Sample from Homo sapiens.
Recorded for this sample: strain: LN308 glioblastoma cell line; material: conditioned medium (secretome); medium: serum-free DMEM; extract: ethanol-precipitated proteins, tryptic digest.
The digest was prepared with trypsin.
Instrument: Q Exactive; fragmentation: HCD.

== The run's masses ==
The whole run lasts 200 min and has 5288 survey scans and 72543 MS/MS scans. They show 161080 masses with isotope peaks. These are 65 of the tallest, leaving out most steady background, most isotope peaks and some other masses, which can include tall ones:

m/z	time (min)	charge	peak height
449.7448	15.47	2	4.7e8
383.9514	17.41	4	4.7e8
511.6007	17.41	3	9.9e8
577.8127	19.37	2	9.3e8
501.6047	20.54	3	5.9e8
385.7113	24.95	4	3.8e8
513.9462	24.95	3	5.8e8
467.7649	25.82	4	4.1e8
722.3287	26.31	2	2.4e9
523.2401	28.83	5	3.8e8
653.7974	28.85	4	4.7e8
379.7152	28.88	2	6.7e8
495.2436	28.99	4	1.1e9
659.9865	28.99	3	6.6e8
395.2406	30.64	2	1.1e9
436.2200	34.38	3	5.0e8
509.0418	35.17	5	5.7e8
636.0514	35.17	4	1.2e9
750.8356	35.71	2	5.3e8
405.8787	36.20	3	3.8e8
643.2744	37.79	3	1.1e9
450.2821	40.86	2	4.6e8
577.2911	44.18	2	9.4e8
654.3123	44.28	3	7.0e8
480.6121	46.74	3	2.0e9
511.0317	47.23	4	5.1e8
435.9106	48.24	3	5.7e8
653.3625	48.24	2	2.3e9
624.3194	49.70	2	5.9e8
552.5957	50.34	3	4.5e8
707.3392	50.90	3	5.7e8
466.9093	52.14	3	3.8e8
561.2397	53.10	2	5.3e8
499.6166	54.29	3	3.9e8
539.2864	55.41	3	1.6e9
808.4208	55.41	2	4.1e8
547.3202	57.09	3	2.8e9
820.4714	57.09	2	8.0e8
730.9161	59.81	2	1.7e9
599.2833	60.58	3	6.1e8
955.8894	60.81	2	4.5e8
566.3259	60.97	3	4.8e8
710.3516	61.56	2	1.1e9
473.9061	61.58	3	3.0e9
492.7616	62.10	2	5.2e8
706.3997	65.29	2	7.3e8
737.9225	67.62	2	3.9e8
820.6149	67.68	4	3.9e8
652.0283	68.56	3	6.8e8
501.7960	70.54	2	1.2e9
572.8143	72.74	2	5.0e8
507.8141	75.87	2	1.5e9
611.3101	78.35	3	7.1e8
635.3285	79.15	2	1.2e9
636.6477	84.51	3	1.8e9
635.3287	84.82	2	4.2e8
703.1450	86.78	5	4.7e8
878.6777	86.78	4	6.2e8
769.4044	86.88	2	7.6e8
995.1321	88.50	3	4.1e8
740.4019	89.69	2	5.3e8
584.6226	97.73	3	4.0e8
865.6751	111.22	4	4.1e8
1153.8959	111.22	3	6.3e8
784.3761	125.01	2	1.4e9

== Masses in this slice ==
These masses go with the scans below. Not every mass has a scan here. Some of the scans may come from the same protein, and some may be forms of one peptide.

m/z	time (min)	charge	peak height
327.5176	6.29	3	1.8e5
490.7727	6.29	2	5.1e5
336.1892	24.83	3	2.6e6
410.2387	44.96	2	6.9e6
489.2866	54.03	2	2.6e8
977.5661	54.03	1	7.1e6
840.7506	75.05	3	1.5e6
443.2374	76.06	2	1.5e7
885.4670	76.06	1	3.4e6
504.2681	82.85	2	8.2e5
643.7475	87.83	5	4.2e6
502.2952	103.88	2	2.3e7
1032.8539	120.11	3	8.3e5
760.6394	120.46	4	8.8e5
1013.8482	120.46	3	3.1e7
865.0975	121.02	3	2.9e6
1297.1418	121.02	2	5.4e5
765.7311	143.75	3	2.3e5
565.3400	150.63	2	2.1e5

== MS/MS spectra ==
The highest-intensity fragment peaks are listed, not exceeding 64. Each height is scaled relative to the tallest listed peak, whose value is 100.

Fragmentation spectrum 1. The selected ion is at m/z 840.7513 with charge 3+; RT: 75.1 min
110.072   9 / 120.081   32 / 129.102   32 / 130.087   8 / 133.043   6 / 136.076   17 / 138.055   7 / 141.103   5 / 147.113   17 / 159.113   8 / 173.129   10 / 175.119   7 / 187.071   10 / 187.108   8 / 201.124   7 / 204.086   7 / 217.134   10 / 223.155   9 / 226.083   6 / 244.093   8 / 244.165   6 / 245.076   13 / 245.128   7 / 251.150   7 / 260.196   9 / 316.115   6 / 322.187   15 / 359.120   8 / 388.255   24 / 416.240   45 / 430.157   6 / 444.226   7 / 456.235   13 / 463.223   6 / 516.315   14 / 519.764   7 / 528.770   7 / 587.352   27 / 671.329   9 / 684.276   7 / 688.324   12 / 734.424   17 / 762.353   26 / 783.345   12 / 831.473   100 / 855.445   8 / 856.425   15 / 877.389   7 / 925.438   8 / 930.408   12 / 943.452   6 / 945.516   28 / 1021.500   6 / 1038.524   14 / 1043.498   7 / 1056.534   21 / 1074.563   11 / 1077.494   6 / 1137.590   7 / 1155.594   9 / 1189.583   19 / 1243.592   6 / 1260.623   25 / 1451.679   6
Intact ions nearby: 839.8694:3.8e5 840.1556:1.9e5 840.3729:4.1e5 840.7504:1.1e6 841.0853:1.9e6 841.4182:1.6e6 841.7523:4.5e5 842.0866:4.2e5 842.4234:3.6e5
Best candidate: unknown

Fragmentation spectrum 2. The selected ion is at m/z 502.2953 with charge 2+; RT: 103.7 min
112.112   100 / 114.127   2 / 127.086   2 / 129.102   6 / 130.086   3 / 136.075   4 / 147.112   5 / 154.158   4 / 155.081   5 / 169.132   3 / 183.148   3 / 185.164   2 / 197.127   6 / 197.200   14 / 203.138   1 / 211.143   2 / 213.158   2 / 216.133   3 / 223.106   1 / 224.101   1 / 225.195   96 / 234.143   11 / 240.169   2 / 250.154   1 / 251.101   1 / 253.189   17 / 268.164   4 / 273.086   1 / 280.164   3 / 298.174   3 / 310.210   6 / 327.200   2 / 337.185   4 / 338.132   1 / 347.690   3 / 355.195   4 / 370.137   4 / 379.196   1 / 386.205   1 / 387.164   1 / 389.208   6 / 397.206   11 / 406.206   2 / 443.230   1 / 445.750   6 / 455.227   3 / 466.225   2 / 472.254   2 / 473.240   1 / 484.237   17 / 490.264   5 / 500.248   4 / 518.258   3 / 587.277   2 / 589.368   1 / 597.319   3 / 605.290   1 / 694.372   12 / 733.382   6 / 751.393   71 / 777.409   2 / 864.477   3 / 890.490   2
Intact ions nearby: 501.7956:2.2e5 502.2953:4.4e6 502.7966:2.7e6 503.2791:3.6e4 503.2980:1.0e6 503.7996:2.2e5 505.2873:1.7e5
Best candidate: [Delta:H(2)C(2)]-ILGPLSYSK - 0.75
Protein: Lumican (LUM, P51884), if the peptide is right
Interpreted peaks: 112.112 [a1], 127.086 [internal-GP-CO], 129.102 [y1-H2O], 130.086 [y1-NH3], 136.075 [imm(Y)], 147.112 [y1], 155.081 [internal-GP], 183.148 [internal-PL-CO], 211.143 [internal-PL], 216.133 [y2-H2O], 223.106 [internal-SY-CO], 225.195 [a2], 234.143 [y2], 251.101 [internal-SY], 253.189 [b2], 268.164 [internal-LGP], 280.164 [internal-PLS-H2O], 298.174 [internal-PLS], 310.210 [b3], 338.132 [internal-SYS], 347.690 [y6 2+], 355.195 [internal-GPLS], 379.196 [y3-H2O], 397.206 [y3], 466.225 [y4-H2O], 484.237 [y4], 589.368 [b6-H2O], 597.319 [y5], 694.372 [y6], 733.382 [y7-H2O], 751.393 [y7], 864.477 [y8]

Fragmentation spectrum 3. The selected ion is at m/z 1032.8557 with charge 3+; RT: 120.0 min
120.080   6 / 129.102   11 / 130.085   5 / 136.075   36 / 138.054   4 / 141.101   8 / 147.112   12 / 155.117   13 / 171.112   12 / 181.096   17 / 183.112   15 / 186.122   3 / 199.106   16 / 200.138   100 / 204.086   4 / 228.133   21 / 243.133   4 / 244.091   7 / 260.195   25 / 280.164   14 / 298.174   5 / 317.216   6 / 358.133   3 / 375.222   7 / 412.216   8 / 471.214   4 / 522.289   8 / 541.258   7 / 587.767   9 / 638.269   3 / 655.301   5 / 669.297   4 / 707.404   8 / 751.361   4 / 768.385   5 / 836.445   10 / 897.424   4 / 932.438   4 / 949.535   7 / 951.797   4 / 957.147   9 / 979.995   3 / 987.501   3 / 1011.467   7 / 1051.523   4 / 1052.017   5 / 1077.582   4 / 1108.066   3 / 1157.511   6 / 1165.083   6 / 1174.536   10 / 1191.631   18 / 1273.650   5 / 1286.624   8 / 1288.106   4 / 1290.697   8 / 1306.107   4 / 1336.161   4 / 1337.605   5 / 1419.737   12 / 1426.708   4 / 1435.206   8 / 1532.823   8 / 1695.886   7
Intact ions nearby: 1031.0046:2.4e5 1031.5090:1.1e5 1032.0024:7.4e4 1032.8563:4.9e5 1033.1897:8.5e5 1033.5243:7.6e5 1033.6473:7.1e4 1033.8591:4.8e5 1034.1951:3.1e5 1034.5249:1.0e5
Best candidate: NIPTVNENLENYYLEVNQLEK[Carbamidomethyl]FDIK - 0.90
Protein: Lumican (LUM, P51884)
Interpreted peaks: 120.080 [imm(F)], 129.102 [y1-H2O], 130.085 [y1-NH3], 136.075 [imm(Y)], 147.112 [y1], 171.112 [internal-PT-CO], 181.096 [internal-PT-H2O], 199.106 [internal-PT], 200.138 [a2], 228.133 [b2], 243.133 [internal-LE], 244.091 [internal-NE], 260.195 [y2], 280.164 [internal-PTV-H2O], 298.174 [internal-PTV], 358.133 [internal-NEN], 375.222 [y3], 412.216 [internal-PTVN], 471.214 [internal-NENL], 522.289 [y4], 541.258 [internal-PTVNE], 655.301 [internal-PTVNEN], 707.404 [y5], 751.361 [b7-NH3], 768.385 [b7], 836.445 [y6], 949.535 [y7], 957.147 [y23 3+], 1051.523 [y16 2+], 1052.017 [y16 2+ isotope], 1077.582 [y8], 1108.066 [y17 2+], 1165.083 [y18 2+], 1191.631 [y9], 1286.624 [y20 2+], 1290.697 [y10], 1336.161 [y21 2+], 1419.737 [y11], 1435.206 [y23 2+], 1532.823 [y12], 1695.886 [y13]

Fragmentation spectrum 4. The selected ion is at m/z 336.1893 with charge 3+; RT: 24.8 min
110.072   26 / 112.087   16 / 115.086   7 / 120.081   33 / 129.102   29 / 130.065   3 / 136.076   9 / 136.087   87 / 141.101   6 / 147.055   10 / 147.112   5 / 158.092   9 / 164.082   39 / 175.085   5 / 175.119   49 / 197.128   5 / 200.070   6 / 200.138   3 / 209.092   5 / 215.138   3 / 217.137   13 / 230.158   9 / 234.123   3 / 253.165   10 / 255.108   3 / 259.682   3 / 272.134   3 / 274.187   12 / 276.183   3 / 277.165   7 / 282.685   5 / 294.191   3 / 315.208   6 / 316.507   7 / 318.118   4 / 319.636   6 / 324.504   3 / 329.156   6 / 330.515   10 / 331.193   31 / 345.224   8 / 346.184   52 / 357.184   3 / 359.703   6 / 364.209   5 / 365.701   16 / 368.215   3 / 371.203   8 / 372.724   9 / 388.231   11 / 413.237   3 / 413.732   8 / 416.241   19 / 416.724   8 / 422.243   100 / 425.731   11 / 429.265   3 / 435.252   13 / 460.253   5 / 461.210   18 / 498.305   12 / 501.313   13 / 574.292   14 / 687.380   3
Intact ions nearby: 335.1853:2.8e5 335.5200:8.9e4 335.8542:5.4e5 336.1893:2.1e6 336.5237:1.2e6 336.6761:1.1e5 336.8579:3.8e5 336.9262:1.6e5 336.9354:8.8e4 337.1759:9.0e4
Best candidate: [Delta:H(2)C(2)]-HLRLDGNR - 0.90
Protein: Lumican (LUM, P51884)
Interpreted peaks: 110.072 [imm(H)], 112.087 [imm(R-NH3)], 136.087 [a1], 158.092 [y1-NH3], 164.082 [b1], 175.119 [y1], 217.137 [b3 2+], 272.134 [y2-NH3], 277.165 [b2], 329.156 [y3-NH3], 330.515 [precursor-NH3 3+], 331.193 [b5 2+], 346.184 [y3], 357.184 [y6-NH3 2+], 359.703 [b6 2+], 365.701 [y6 2+], 413.237 [y7-H2O 2+], 413.732 [y7-NH3 2+], 416.241 [b3-NH3], 416.724 [b7 2+], 422.243 [y7 2+], 461.210 [y4], 498.305 [internal-LRLD], 574.292 [y5]

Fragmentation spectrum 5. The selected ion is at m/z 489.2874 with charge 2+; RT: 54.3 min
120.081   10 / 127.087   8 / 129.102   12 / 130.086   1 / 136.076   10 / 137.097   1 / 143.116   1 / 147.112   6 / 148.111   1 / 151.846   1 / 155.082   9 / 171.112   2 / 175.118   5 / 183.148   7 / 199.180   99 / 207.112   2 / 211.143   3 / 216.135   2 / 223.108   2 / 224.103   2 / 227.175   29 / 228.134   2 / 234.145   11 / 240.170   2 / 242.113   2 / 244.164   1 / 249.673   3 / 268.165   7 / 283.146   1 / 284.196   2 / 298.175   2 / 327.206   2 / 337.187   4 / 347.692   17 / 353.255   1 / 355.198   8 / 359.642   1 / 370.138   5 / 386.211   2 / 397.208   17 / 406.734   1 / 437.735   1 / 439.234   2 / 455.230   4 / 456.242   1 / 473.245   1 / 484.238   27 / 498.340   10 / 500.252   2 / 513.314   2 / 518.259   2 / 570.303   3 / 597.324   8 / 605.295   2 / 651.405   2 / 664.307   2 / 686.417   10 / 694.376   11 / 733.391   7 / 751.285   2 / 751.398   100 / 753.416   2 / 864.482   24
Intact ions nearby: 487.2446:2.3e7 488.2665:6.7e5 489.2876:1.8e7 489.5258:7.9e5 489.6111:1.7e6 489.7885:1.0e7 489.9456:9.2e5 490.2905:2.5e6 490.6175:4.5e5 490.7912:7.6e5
Best candidate: ILGPLSYSK - 0.99
Protein: Lumican (LUM, P51884)
Interpreted peaks: 127.087 [internal-GP-CO], 129.102 [y1-H2O], 130.086 [y1-NH3], 136.076 [imm(Y)], 143.116 [internal-LG-CO], 147.112 [y1], 155.082 [internal-GP], 171.112 [internal-LG], 183.148 [internal-PL-CO], 199.180 [a2], 211.143 [internal-PL], 216.135 [y2-H2O], 227.175 [b2], 234.145 [y2], 268.165 [internal-LGP], 284.196 [b3], 298.175 [internal-PLS], 347.692 [y6 2+], 355.198 [internal-GPLS], 397.208 [y3], 484.238 [y4], 597.324 [y5], 694.376 [y6], 733.391 [y7-H2O], 751.398 [y7], 864.482 [y8]

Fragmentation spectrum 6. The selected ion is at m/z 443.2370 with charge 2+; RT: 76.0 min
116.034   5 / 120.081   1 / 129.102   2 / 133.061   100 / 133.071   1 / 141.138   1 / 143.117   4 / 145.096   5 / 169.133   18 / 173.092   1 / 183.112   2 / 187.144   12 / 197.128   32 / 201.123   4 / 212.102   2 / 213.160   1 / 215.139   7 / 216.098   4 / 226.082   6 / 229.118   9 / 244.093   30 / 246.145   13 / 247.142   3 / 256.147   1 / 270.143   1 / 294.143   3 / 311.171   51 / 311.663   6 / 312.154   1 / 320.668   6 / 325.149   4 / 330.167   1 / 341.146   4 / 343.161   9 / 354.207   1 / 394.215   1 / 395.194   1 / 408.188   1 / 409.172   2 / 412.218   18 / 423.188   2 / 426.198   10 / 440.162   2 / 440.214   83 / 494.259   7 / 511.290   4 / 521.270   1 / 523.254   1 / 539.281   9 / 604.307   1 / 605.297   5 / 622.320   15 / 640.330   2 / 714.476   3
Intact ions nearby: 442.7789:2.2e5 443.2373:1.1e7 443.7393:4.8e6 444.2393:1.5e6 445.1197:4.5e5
Best candidate: [Delta:H(2)C(2)]-VANEVTLN - 0.85
Protein: Lumican (LUM, P51884)
Interpreted peaks: 116.034 [y1-NH3], 133.061 [y1], 169.133 [a2], 183.112 [internal-VT-H2O], 187.144 [internal-TL-CO], 197.128 [b2], 201.123 [internal-VT], 215.139 [internal-TL], 216.098 [internal-NE-CO], 226.082 [internal-NE-H2O], 229.118 [y2-NH3], 244.093 [internal-NE], 246.145 [y2], 294.143 [b3-NH3], 311.171 [b3], 325.149 [internal-NEV-H2O], 330.167 [y3-NH3], 343.161 [internal-NEV], 412.218 [a4], 423.188 [b4-NH3], 440.214 [b4], 511.290 [a5], 521.270 [b5-H2O], 539.281 [b5], 622.320 [b6-H2O], 640.330 [b6]

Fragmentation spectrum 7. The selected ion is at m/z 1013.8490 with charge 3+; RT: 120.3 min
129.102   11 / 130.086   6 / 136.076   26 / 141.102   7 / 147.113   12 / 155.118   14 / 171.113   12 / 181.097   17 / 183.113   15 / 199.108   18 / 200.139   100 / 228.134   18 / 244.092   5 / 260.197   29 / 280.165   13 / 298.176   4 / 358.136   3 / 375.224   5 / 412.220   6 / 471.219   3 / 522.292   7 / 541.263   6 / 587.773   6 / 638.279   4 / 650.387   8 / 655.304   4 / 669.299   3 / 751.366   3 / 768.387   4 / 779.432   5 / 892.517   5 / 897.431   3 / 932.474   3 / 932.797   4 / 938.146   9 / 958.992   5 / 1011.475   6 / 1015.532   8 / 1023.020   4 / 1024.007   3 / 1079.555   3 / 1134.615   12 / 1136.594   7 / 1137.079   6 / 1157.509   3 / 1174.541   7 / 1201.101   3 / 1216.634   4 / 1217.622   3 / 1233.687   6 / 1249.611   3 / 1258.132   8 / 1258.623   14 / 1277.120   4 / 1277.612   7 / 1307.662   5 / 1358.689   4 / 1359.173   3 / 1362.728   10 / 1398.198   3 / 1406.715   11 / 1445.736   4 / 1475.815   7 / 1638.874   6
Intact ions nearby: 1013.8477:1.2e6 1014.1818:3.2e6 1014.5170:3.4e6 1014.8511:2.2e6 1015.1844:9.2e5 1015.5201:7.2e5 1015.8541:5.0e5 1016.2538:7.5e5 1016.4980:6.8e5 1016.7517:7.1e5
Relative to scan 3, the neutral mass is about 57.02 Da lighter. The peaks in common include scan 3's b2, b7, y1, y2, y3 and y4. Shifted by that mass: scan 3's y5 to 650.387, y6 to 779.432, y7 to 892.517, y9 to 1134.615, y10 to 1233.687.
Best candidate: NIPTVNENLENYYLEVNQLEKFDIK - 0.99
Protein: Lumican (LUM, P51884)
Interpreted peaks: 129.102 [y1-H2O], 130.086 [y1-NH3], 136.076 [imm(Y)], 147.113 [y1], 171.113 [internal-PT-CO], 181.097 [internal-PT-H2O], 199.108 [internal-PT], 200.139 [a2], 228.134 [b2], 244.092 [internal-NE], 260.197 [y2], 280.165 [internal-PTV-H2O], 298.176 [internal-PTV], 358.136 [internal-NEN], 375.224 [y3], 412.220 [internal-PTVN], 471.219 [internal-NENL], 522.292 [y4], 541.263 [internal-PTVNE], 650.387 [y5], 655.304 [internal-PTVNEN], 751.366 [b7-NH3], 768.387 [b7], 779.432 [y6], 892.517 [y7], 938.146 [y23 3+], 1023.020 [y16 2+], 1079.555 [y17 2+], 1134.615 [y9], 1136.594 [y18 2+], 1201.101 [y19 2+], 1233.687 [y10], 1249.611 [y20-NH3 2+], 1258.132 [y20 2+], 1258.623 [y20 2+ isotope], 1307.662 [y21 2+], 1362.728 [y11], 1398.198 [y23-NH3 2+], 1406.715 [y23 2+], 1475.815 [y12], 1638.874 [y13]

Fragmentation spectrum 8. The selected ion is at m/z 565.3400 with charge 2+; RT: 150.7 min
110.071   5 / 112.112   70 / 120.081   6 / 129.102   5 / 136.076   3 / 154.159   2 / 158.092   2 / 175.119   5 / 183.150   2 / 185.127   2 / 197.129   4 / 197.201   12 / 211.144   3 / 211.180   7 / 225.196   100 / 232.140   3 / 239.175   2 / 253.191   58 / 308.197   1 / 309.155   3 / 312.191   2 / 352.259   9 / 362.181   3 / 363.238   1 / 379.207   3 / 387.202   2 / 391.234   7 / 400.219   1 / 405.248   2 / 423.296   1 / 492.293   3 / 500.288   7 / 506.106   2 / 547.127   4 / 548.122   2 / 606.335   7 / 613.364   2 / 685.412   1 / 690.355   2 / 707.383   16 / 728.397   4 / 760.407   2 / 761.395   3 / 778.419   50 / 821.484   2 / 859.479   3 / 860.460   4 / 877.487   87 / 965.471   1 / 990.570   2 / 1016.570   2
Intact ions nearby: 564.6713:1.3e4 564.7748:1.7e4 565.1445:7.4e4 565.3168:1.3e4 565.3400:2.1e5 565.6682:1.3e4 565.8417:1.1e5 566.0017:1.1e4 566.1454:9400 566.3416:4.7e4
Best candidate: [Delta:H(2)C(2)]-ILVATNLFGR - 0.80
Protein: Spliceosome RNA helicase DDX39B (DDX39B, Q13838) (or a close relative), if the peptide is right
Interpreted peaks: 112.112 [a1], 120.081 [imm(F)], 158.092 [y1-NH3], 175.119 [y1], 225.196 [a2], 232.140 [y2], 253.191 [b2], 352.259 [b3], 362.181 [y3-NH3], 379.207 [y3], 400.219 [internal-ATNL], 423.296 [b4], 492.293 [y4], 606.335 [y5], 690.355 [y6-NH3], 707.383 [y6], 760.407 [y7-H2O], 761.395 [y7-NH3], 778.419 [y7], 859.479 [y8-H2O], 860.460 [y8-NH3], 877.487 [y8], 990.570 [y9]

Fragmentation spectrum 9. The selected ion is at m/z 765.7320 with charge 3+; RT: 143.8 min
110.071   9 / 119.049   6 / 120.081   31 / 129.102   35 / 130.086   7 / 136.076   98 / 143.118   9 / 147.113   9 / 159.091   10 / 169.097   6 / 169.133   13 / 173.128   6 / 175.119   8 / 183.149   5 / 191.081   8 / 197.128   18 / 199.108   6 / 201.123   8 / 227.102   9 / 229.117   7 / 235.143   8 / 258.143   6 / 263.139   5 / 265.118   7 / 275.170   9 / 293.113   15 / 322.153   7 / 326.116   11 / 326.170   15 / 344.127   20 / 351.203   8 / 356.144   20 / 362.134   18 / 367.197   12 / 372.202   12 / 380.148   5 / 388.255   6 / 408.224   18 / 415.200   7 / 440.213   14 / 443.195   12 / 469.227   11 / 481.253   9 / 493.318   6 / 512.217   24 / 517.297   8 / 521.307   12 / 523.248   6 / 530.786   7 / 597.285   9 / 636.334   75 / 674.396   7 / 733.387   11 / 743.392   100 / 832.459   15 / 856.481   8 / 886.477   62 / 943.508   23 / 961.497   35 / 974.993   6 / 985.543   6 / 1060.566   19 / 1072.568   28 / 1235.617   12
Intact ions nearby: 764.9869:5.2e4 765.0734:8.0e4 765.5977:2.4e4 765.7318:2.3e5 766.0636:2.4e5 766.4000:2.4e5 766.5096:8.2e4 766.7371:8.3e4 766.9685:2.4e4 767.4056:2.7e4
Best candidate: [Delta:H(2)C(2)]-LGPGGLDPVEVYESLPEELQK - 0.85
Protein: Hsp90 co-chaperone Cdc37 (CDC37, Q16543)
Interpreted peaks: 129.102 [y1-H2O], 130.086 [y1-NH3], 136.076 [imm(Y)], 147.113 [y1], 169.133 [a2], 173.128 [internal-SL-CO], 197.128 [b2], 199.108 [internal-PE-CO], 201.123 [internal-SL], 227.102 [internal-PE], 229.117 [internal-LD], 235.143 [internal-VY-CO], 258.143 [y2-NH3], 263.139 [internal-VY], 265.118 [internal-YE-CO], 275.170 [y2], 293.113 [internal-YE], 326.170 [internal-LDP], 351.203 [b4], 356.144 [internal-PEE], 362.134 [internal-YES-H2O], 372.202 [y6 2+], 380.148 [internal-YES], 388.255 [y3], 408.224 [b5], 440.213 [internal-PGGLD], 469.227 [internal-LPEE], 517.297 [y4], 521.307 [b6], 597.285 [internal-PEELQ], 636.334 [b7], 733.387 [b8], 743.392 [y6], 832.459 [b9], 856.481 [y7], 943.508 [y8], 961.497 [b10], 1060.566 [b11], 1235.617 [y10]

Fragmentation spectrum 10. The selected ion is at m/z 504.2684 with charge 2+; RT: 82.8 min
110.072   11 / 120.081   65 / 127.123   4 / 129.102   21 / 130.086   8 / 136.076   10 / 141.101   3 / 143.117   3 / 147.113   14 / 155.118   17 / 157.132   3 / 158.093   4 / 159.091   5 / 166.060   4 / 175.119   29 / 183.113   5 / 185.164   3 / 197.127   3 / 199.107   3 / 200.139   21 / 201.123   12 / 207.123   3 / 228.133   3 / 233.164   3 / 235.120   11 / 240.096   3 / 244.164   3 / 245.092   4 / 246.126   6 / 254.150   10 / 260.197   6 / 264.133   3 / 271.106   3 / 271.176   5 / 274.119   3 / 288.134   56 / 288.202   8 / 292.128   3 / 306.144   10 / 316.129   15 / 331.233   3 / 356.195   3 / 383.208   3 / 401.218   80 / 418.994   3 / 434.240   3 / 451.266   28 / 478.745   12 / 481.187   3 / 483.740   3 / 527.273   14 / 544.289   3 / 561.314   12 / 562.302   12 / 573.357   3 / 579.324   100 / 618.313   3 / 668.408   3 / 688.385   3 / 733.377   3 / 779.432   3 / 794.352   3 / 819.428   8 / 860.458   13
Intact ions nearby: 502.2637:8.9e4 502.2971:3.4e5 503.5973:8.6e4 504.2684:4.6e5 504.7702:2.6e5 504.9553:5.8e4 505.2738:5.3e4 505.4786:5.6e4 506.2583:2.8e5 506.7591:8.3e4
Best candidate: FN[Ammonia-loss]ALQYLR - 0.70
Protein: Lumican (LUM, P51884), if the peptide is right
Interpreted peaks: 120.081 [imm(F)], 136.076 [imm(Y)], 158.093 [y1-NH3], 175.119 [y1], 245.092 [b2], 264.133 [internal-QY-CO], 271.176 [y2-NH3], 288.134 [a3], 288.202 [y2], 292.128 [internal-QY], 316.129 [b3], 434.240 [y3-NH3], 451.266 [y3], 561.314 [y4-H2O], 562.302 [y4-NH3], 579.324 [y4], 860.458 [y7]

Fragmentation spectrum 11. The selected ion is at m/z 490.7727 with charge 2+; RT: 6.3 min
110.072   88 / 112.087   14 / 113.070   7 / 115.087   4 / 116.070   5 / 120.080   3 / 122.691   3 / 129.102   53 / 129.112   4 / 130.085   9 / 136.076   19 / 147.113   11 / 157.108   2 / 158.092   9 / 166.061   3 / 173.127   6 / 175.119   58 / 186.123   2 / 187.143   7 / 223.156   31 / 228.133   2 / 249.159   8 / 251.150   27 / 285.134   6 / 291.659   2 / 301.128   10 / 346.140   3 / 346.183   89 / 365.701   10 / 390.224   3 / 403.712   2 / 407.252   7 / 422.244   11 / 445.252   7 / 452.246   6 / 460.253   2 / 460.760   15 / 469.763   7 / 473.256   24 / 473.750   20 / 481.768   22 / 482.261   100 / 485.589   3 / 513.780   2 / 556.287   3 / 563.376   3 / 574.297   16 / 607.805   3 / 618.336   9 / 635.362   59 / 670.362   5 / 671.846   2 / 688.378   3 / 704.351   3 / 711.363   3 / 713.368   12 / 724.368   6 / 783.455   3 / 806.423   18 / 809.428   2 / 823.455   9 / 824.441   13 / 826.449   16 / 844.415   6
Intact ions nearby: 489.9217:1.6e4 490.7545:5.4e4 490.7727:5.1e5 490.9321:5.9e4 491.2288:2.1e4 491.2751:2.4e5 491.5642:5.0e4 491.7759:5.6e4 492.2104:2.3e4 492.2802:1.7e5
Against scan 4, the neutral mass is about 26.02 Da lighter. Shared peaks include that scan's y1, y3, y5, y6 2+ and y7 2+. Moved by the same mass, divided by the ion's charge: scan 4's b2 to 251.150, b7 2+ to 403.712.
Best candidate: HLRLDGNR - 0.95
Protein: Lumican (LUM, P51884)
Interpreted peaks: 110.072 [imm(H)], 112.087 [imm(R-NH3)], 157.108 [y1-H2O], 158.092 [y1-NH3], 175.119 [y1], 223.156 [a2], 251.150 [b2], 346.183 [y3], 365.701 [y6 2+], 390.224 [b3-NH3], 403.712 [b7 2+], 407.252 [b3], 422.244 [y7 2+], 481.768 [precursor-H2O 2+], 482.261 [precursor-NH3 2+], 556.287 [y5-H2O], 574.297 [y5], 618.336 [b5-NH3], 635.362 [b5], 713.368 [y6-NH3], 806.423 [b7], 826.449 [y7-NH3]

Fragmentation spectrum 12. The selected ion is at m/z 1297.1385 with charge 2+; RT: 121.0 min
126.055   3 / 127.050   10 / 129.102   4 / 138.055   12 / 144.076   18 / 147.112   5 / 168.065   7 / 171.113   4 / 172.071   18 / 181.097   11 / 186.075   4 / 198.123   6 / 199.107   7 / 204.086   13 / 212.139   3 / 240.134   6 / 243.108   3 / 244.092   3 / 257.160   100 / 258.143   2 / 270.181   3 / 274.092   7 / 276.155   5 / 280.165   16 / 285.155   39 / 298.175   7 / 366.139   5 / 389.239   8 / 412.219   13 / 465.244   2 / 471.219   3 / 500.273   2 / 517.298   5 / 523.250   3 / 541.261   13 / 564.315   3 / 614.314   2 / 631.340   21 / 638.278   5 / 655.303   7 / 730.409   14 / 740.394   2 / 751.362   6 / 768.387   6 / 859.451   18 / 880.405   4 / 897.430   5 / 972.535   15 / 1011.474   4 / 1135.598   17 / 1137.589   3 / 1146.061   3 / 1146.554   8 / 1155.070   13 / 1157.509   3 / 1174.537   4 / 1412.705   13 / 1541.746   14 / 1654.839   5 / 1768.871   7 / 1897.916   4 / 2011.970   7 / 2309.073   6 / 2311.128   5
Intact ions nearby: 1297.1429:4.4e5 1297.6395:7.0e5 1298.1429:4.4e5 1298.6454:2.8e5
Best candidate: [Carbamidomethyl]-NIPTVNENLENYYLEVNQLEK - 0.85
Protein: Lumican (LUM, P51884)
Interpreted peaks: 129.102 [y1-H2O], 144.076 [a1], 147.112 [y1], 171.113 [internal-PT-CO], 172.071 [b1], 181.097 [internal-PT-H2O], 199.107 [internal-PT], 243.108 [internal-NQ], 244.092 [internal-NE], 257.160 [a2], 258.143 [y2-H2O], 276.155 [y2], 280.165 [internal-PTV-H2O], 285.155 [b2], 298.175 [internal-PTV], 389.239 [y3], 412.219 [internal-PTVN], 465.244 [b4-H2O], 471.219 [internal-NENL], 500.273 [y4-NH3], 517.298 [y4], 541.261 [internal-PTVNE], 564.315 [b5-H2O], 614.314 [y5-NH3], 631.340 [y5], 655.303 [internal-PTVNEN], 730.409 [y6], 859.451 [y7], 972.535 [y8], 1135.598 [y9], 1146.061 [y19-H2O 2+], 1146.554 [y19-NH3 2+], 1155.070 [y19 2+], 1412.705 [y11], 1541.746 [y12], 1654.839 [y13], 1768.871 [y14], 1897.916 [y15], 2011.970 [y16]

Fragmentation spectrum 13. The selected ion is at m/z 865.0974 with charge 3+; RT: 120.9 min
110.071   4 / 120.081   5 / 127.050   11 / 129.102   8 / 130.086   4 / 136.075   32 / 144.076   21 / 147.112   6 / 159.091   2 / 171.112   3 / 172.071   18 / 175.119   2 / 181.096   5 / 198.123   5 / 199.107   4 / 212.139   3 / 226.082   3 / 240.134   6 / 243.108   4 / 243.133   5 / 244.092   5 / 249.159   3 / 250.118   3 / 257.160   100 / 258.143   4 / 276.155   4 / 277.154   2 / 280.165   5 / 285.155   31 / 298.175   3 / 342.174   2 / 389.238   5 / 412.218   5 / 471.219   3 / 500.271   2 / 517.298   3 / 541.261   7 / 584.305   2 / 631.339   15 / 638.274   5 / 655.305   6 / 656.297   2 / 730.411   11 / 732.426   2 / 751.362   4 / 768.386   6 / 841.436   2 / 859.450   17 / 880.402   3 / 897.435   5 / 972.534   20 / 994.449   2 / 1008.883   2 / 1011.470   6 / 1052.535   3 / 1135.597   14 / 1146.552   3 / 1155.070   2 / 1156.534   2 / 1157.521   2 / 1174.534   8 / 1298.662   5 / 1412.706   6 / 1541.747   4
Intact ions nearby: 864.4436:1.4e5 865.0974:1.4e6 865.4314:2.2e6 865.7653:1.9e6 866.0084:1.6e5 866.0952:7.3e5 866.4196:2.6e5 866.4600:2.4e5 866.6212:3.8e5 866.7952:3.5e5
The same neutral mass as scan 12, at another charge and at about the same time. The peaks in common include scan 12's y5, y6, y7, y8, y9, y11, y12 and y19 2+.
Best candidate: [Carbamidomethyl]-NIPTVNENLENYYLEVNQLEK - 0.90
Protein: Lumican (LUM, P51884)
Interpreted peaks: 129.102 [y1-H2O], 130.086 [y1-NH3], 136.075 [imm(Y)], 144.076 [a1], 147.112 [y1], 171.112 [internal-PT-CO], 172.071 [b1], 181.096 [internal-PT-H2O], 199.107 [internal-PT], 226.082 [internal-NE-H2O], 243.108 [internal-NQ], 243.133 [internal-LE], 244.092 [internal-NE], 249.159 [internal-YL-CO], 257.160 [a2], 258.143 [y2-H2O], 276.155 [y2], 277.154 [internal-YL], 280.165 [internal-PTV-H2O], 285.155 [b2], 298.175 [internal-PTV], 342.174 [internal-VNQ], 389.238 [y3], 412.218 [internal-PTVN], 471.219 [internal-NENL], 500.271 [y4-NH3], 517.298 [y4], 541.261 [internal-PTVNE], 631.339 [y5], 655.305 [internal-PTVNEN], 730.411 [y6], 841.436 [y7-H2O], 859.450 [y7], 972.534 [y8], 1052.535 [b9], 1135.597 [y9], 1146.552 [y19-NH3 2+], 1155.070 [y19 2+], 1298.662 [y10], 1412.706 [y11], 1541.747 [y12]

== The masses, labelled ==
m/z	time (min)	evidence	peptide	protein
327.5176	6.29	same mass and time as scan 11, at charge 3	HLRLDGNR	LUM
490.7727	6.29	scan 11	HLRLDGNR	LUM
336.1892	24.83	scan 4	[Delta:H(2)C(2)]-HLRLDGNR	LUM
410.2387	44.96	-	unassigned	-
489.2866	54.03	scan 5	ILGPLSYSK	LUM
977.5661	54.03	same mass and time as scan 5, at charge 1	ILGPLSYSK	LUM
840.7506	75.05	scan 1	unassigned	-
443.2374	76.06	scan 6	[Delta:H(2)C(2)]-VANEVTLN	LUM
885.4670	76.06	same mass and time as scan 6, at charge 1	[Delta:H(2)C(2)]-VANEVTLN	LUM
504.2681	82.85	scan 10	FN[Ammonia-loss]ALQYLR (uncertain)	LUM, if the peptide is right
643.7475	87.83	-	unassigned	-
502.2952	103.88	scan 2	[Delta:H(2)C(2)]-ILGPLSYSK (uncertain)	LUM, if the peptide is right
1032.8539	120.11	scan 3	NIPTVNENLENYYLEVNQLEK[Carbamidomethyl]FDIK	LUM
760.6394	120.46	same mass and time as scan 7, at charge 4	NIPTVNENLENYYLEVNQLEKFDIK	LUM
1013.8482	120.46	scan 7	NIPTVNENLENYYLEVNQLEKFDIK	LUM
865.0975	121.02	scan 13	[Carbamidomethyl]-NIPTVNENLENYYLEVNQLEK	LUM
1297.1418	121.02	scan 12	[Carbamidomethyl]-NIPTVNENLENYYLEVNQLEK	LUM
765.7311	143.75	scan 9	[Delta:H(2)C(2)]-LGPGGLDPVEVYESLPEELQK	CDC37
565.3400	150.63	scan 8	[Delta:H(2)C(2)]-ILVATNLFGR (uncertain)	DDX39B (or a close relative), if the peptide is right

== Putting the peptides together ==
- Scans 3, 4, 5, 6, 7, 11, 12 and 13: 5 peptides of Lumican (LUM, P51884). These scans cover residues 268-292, 297-305, 308-315 and 331-338 of its 338 residues. Scans 2 and 10 may belong here too.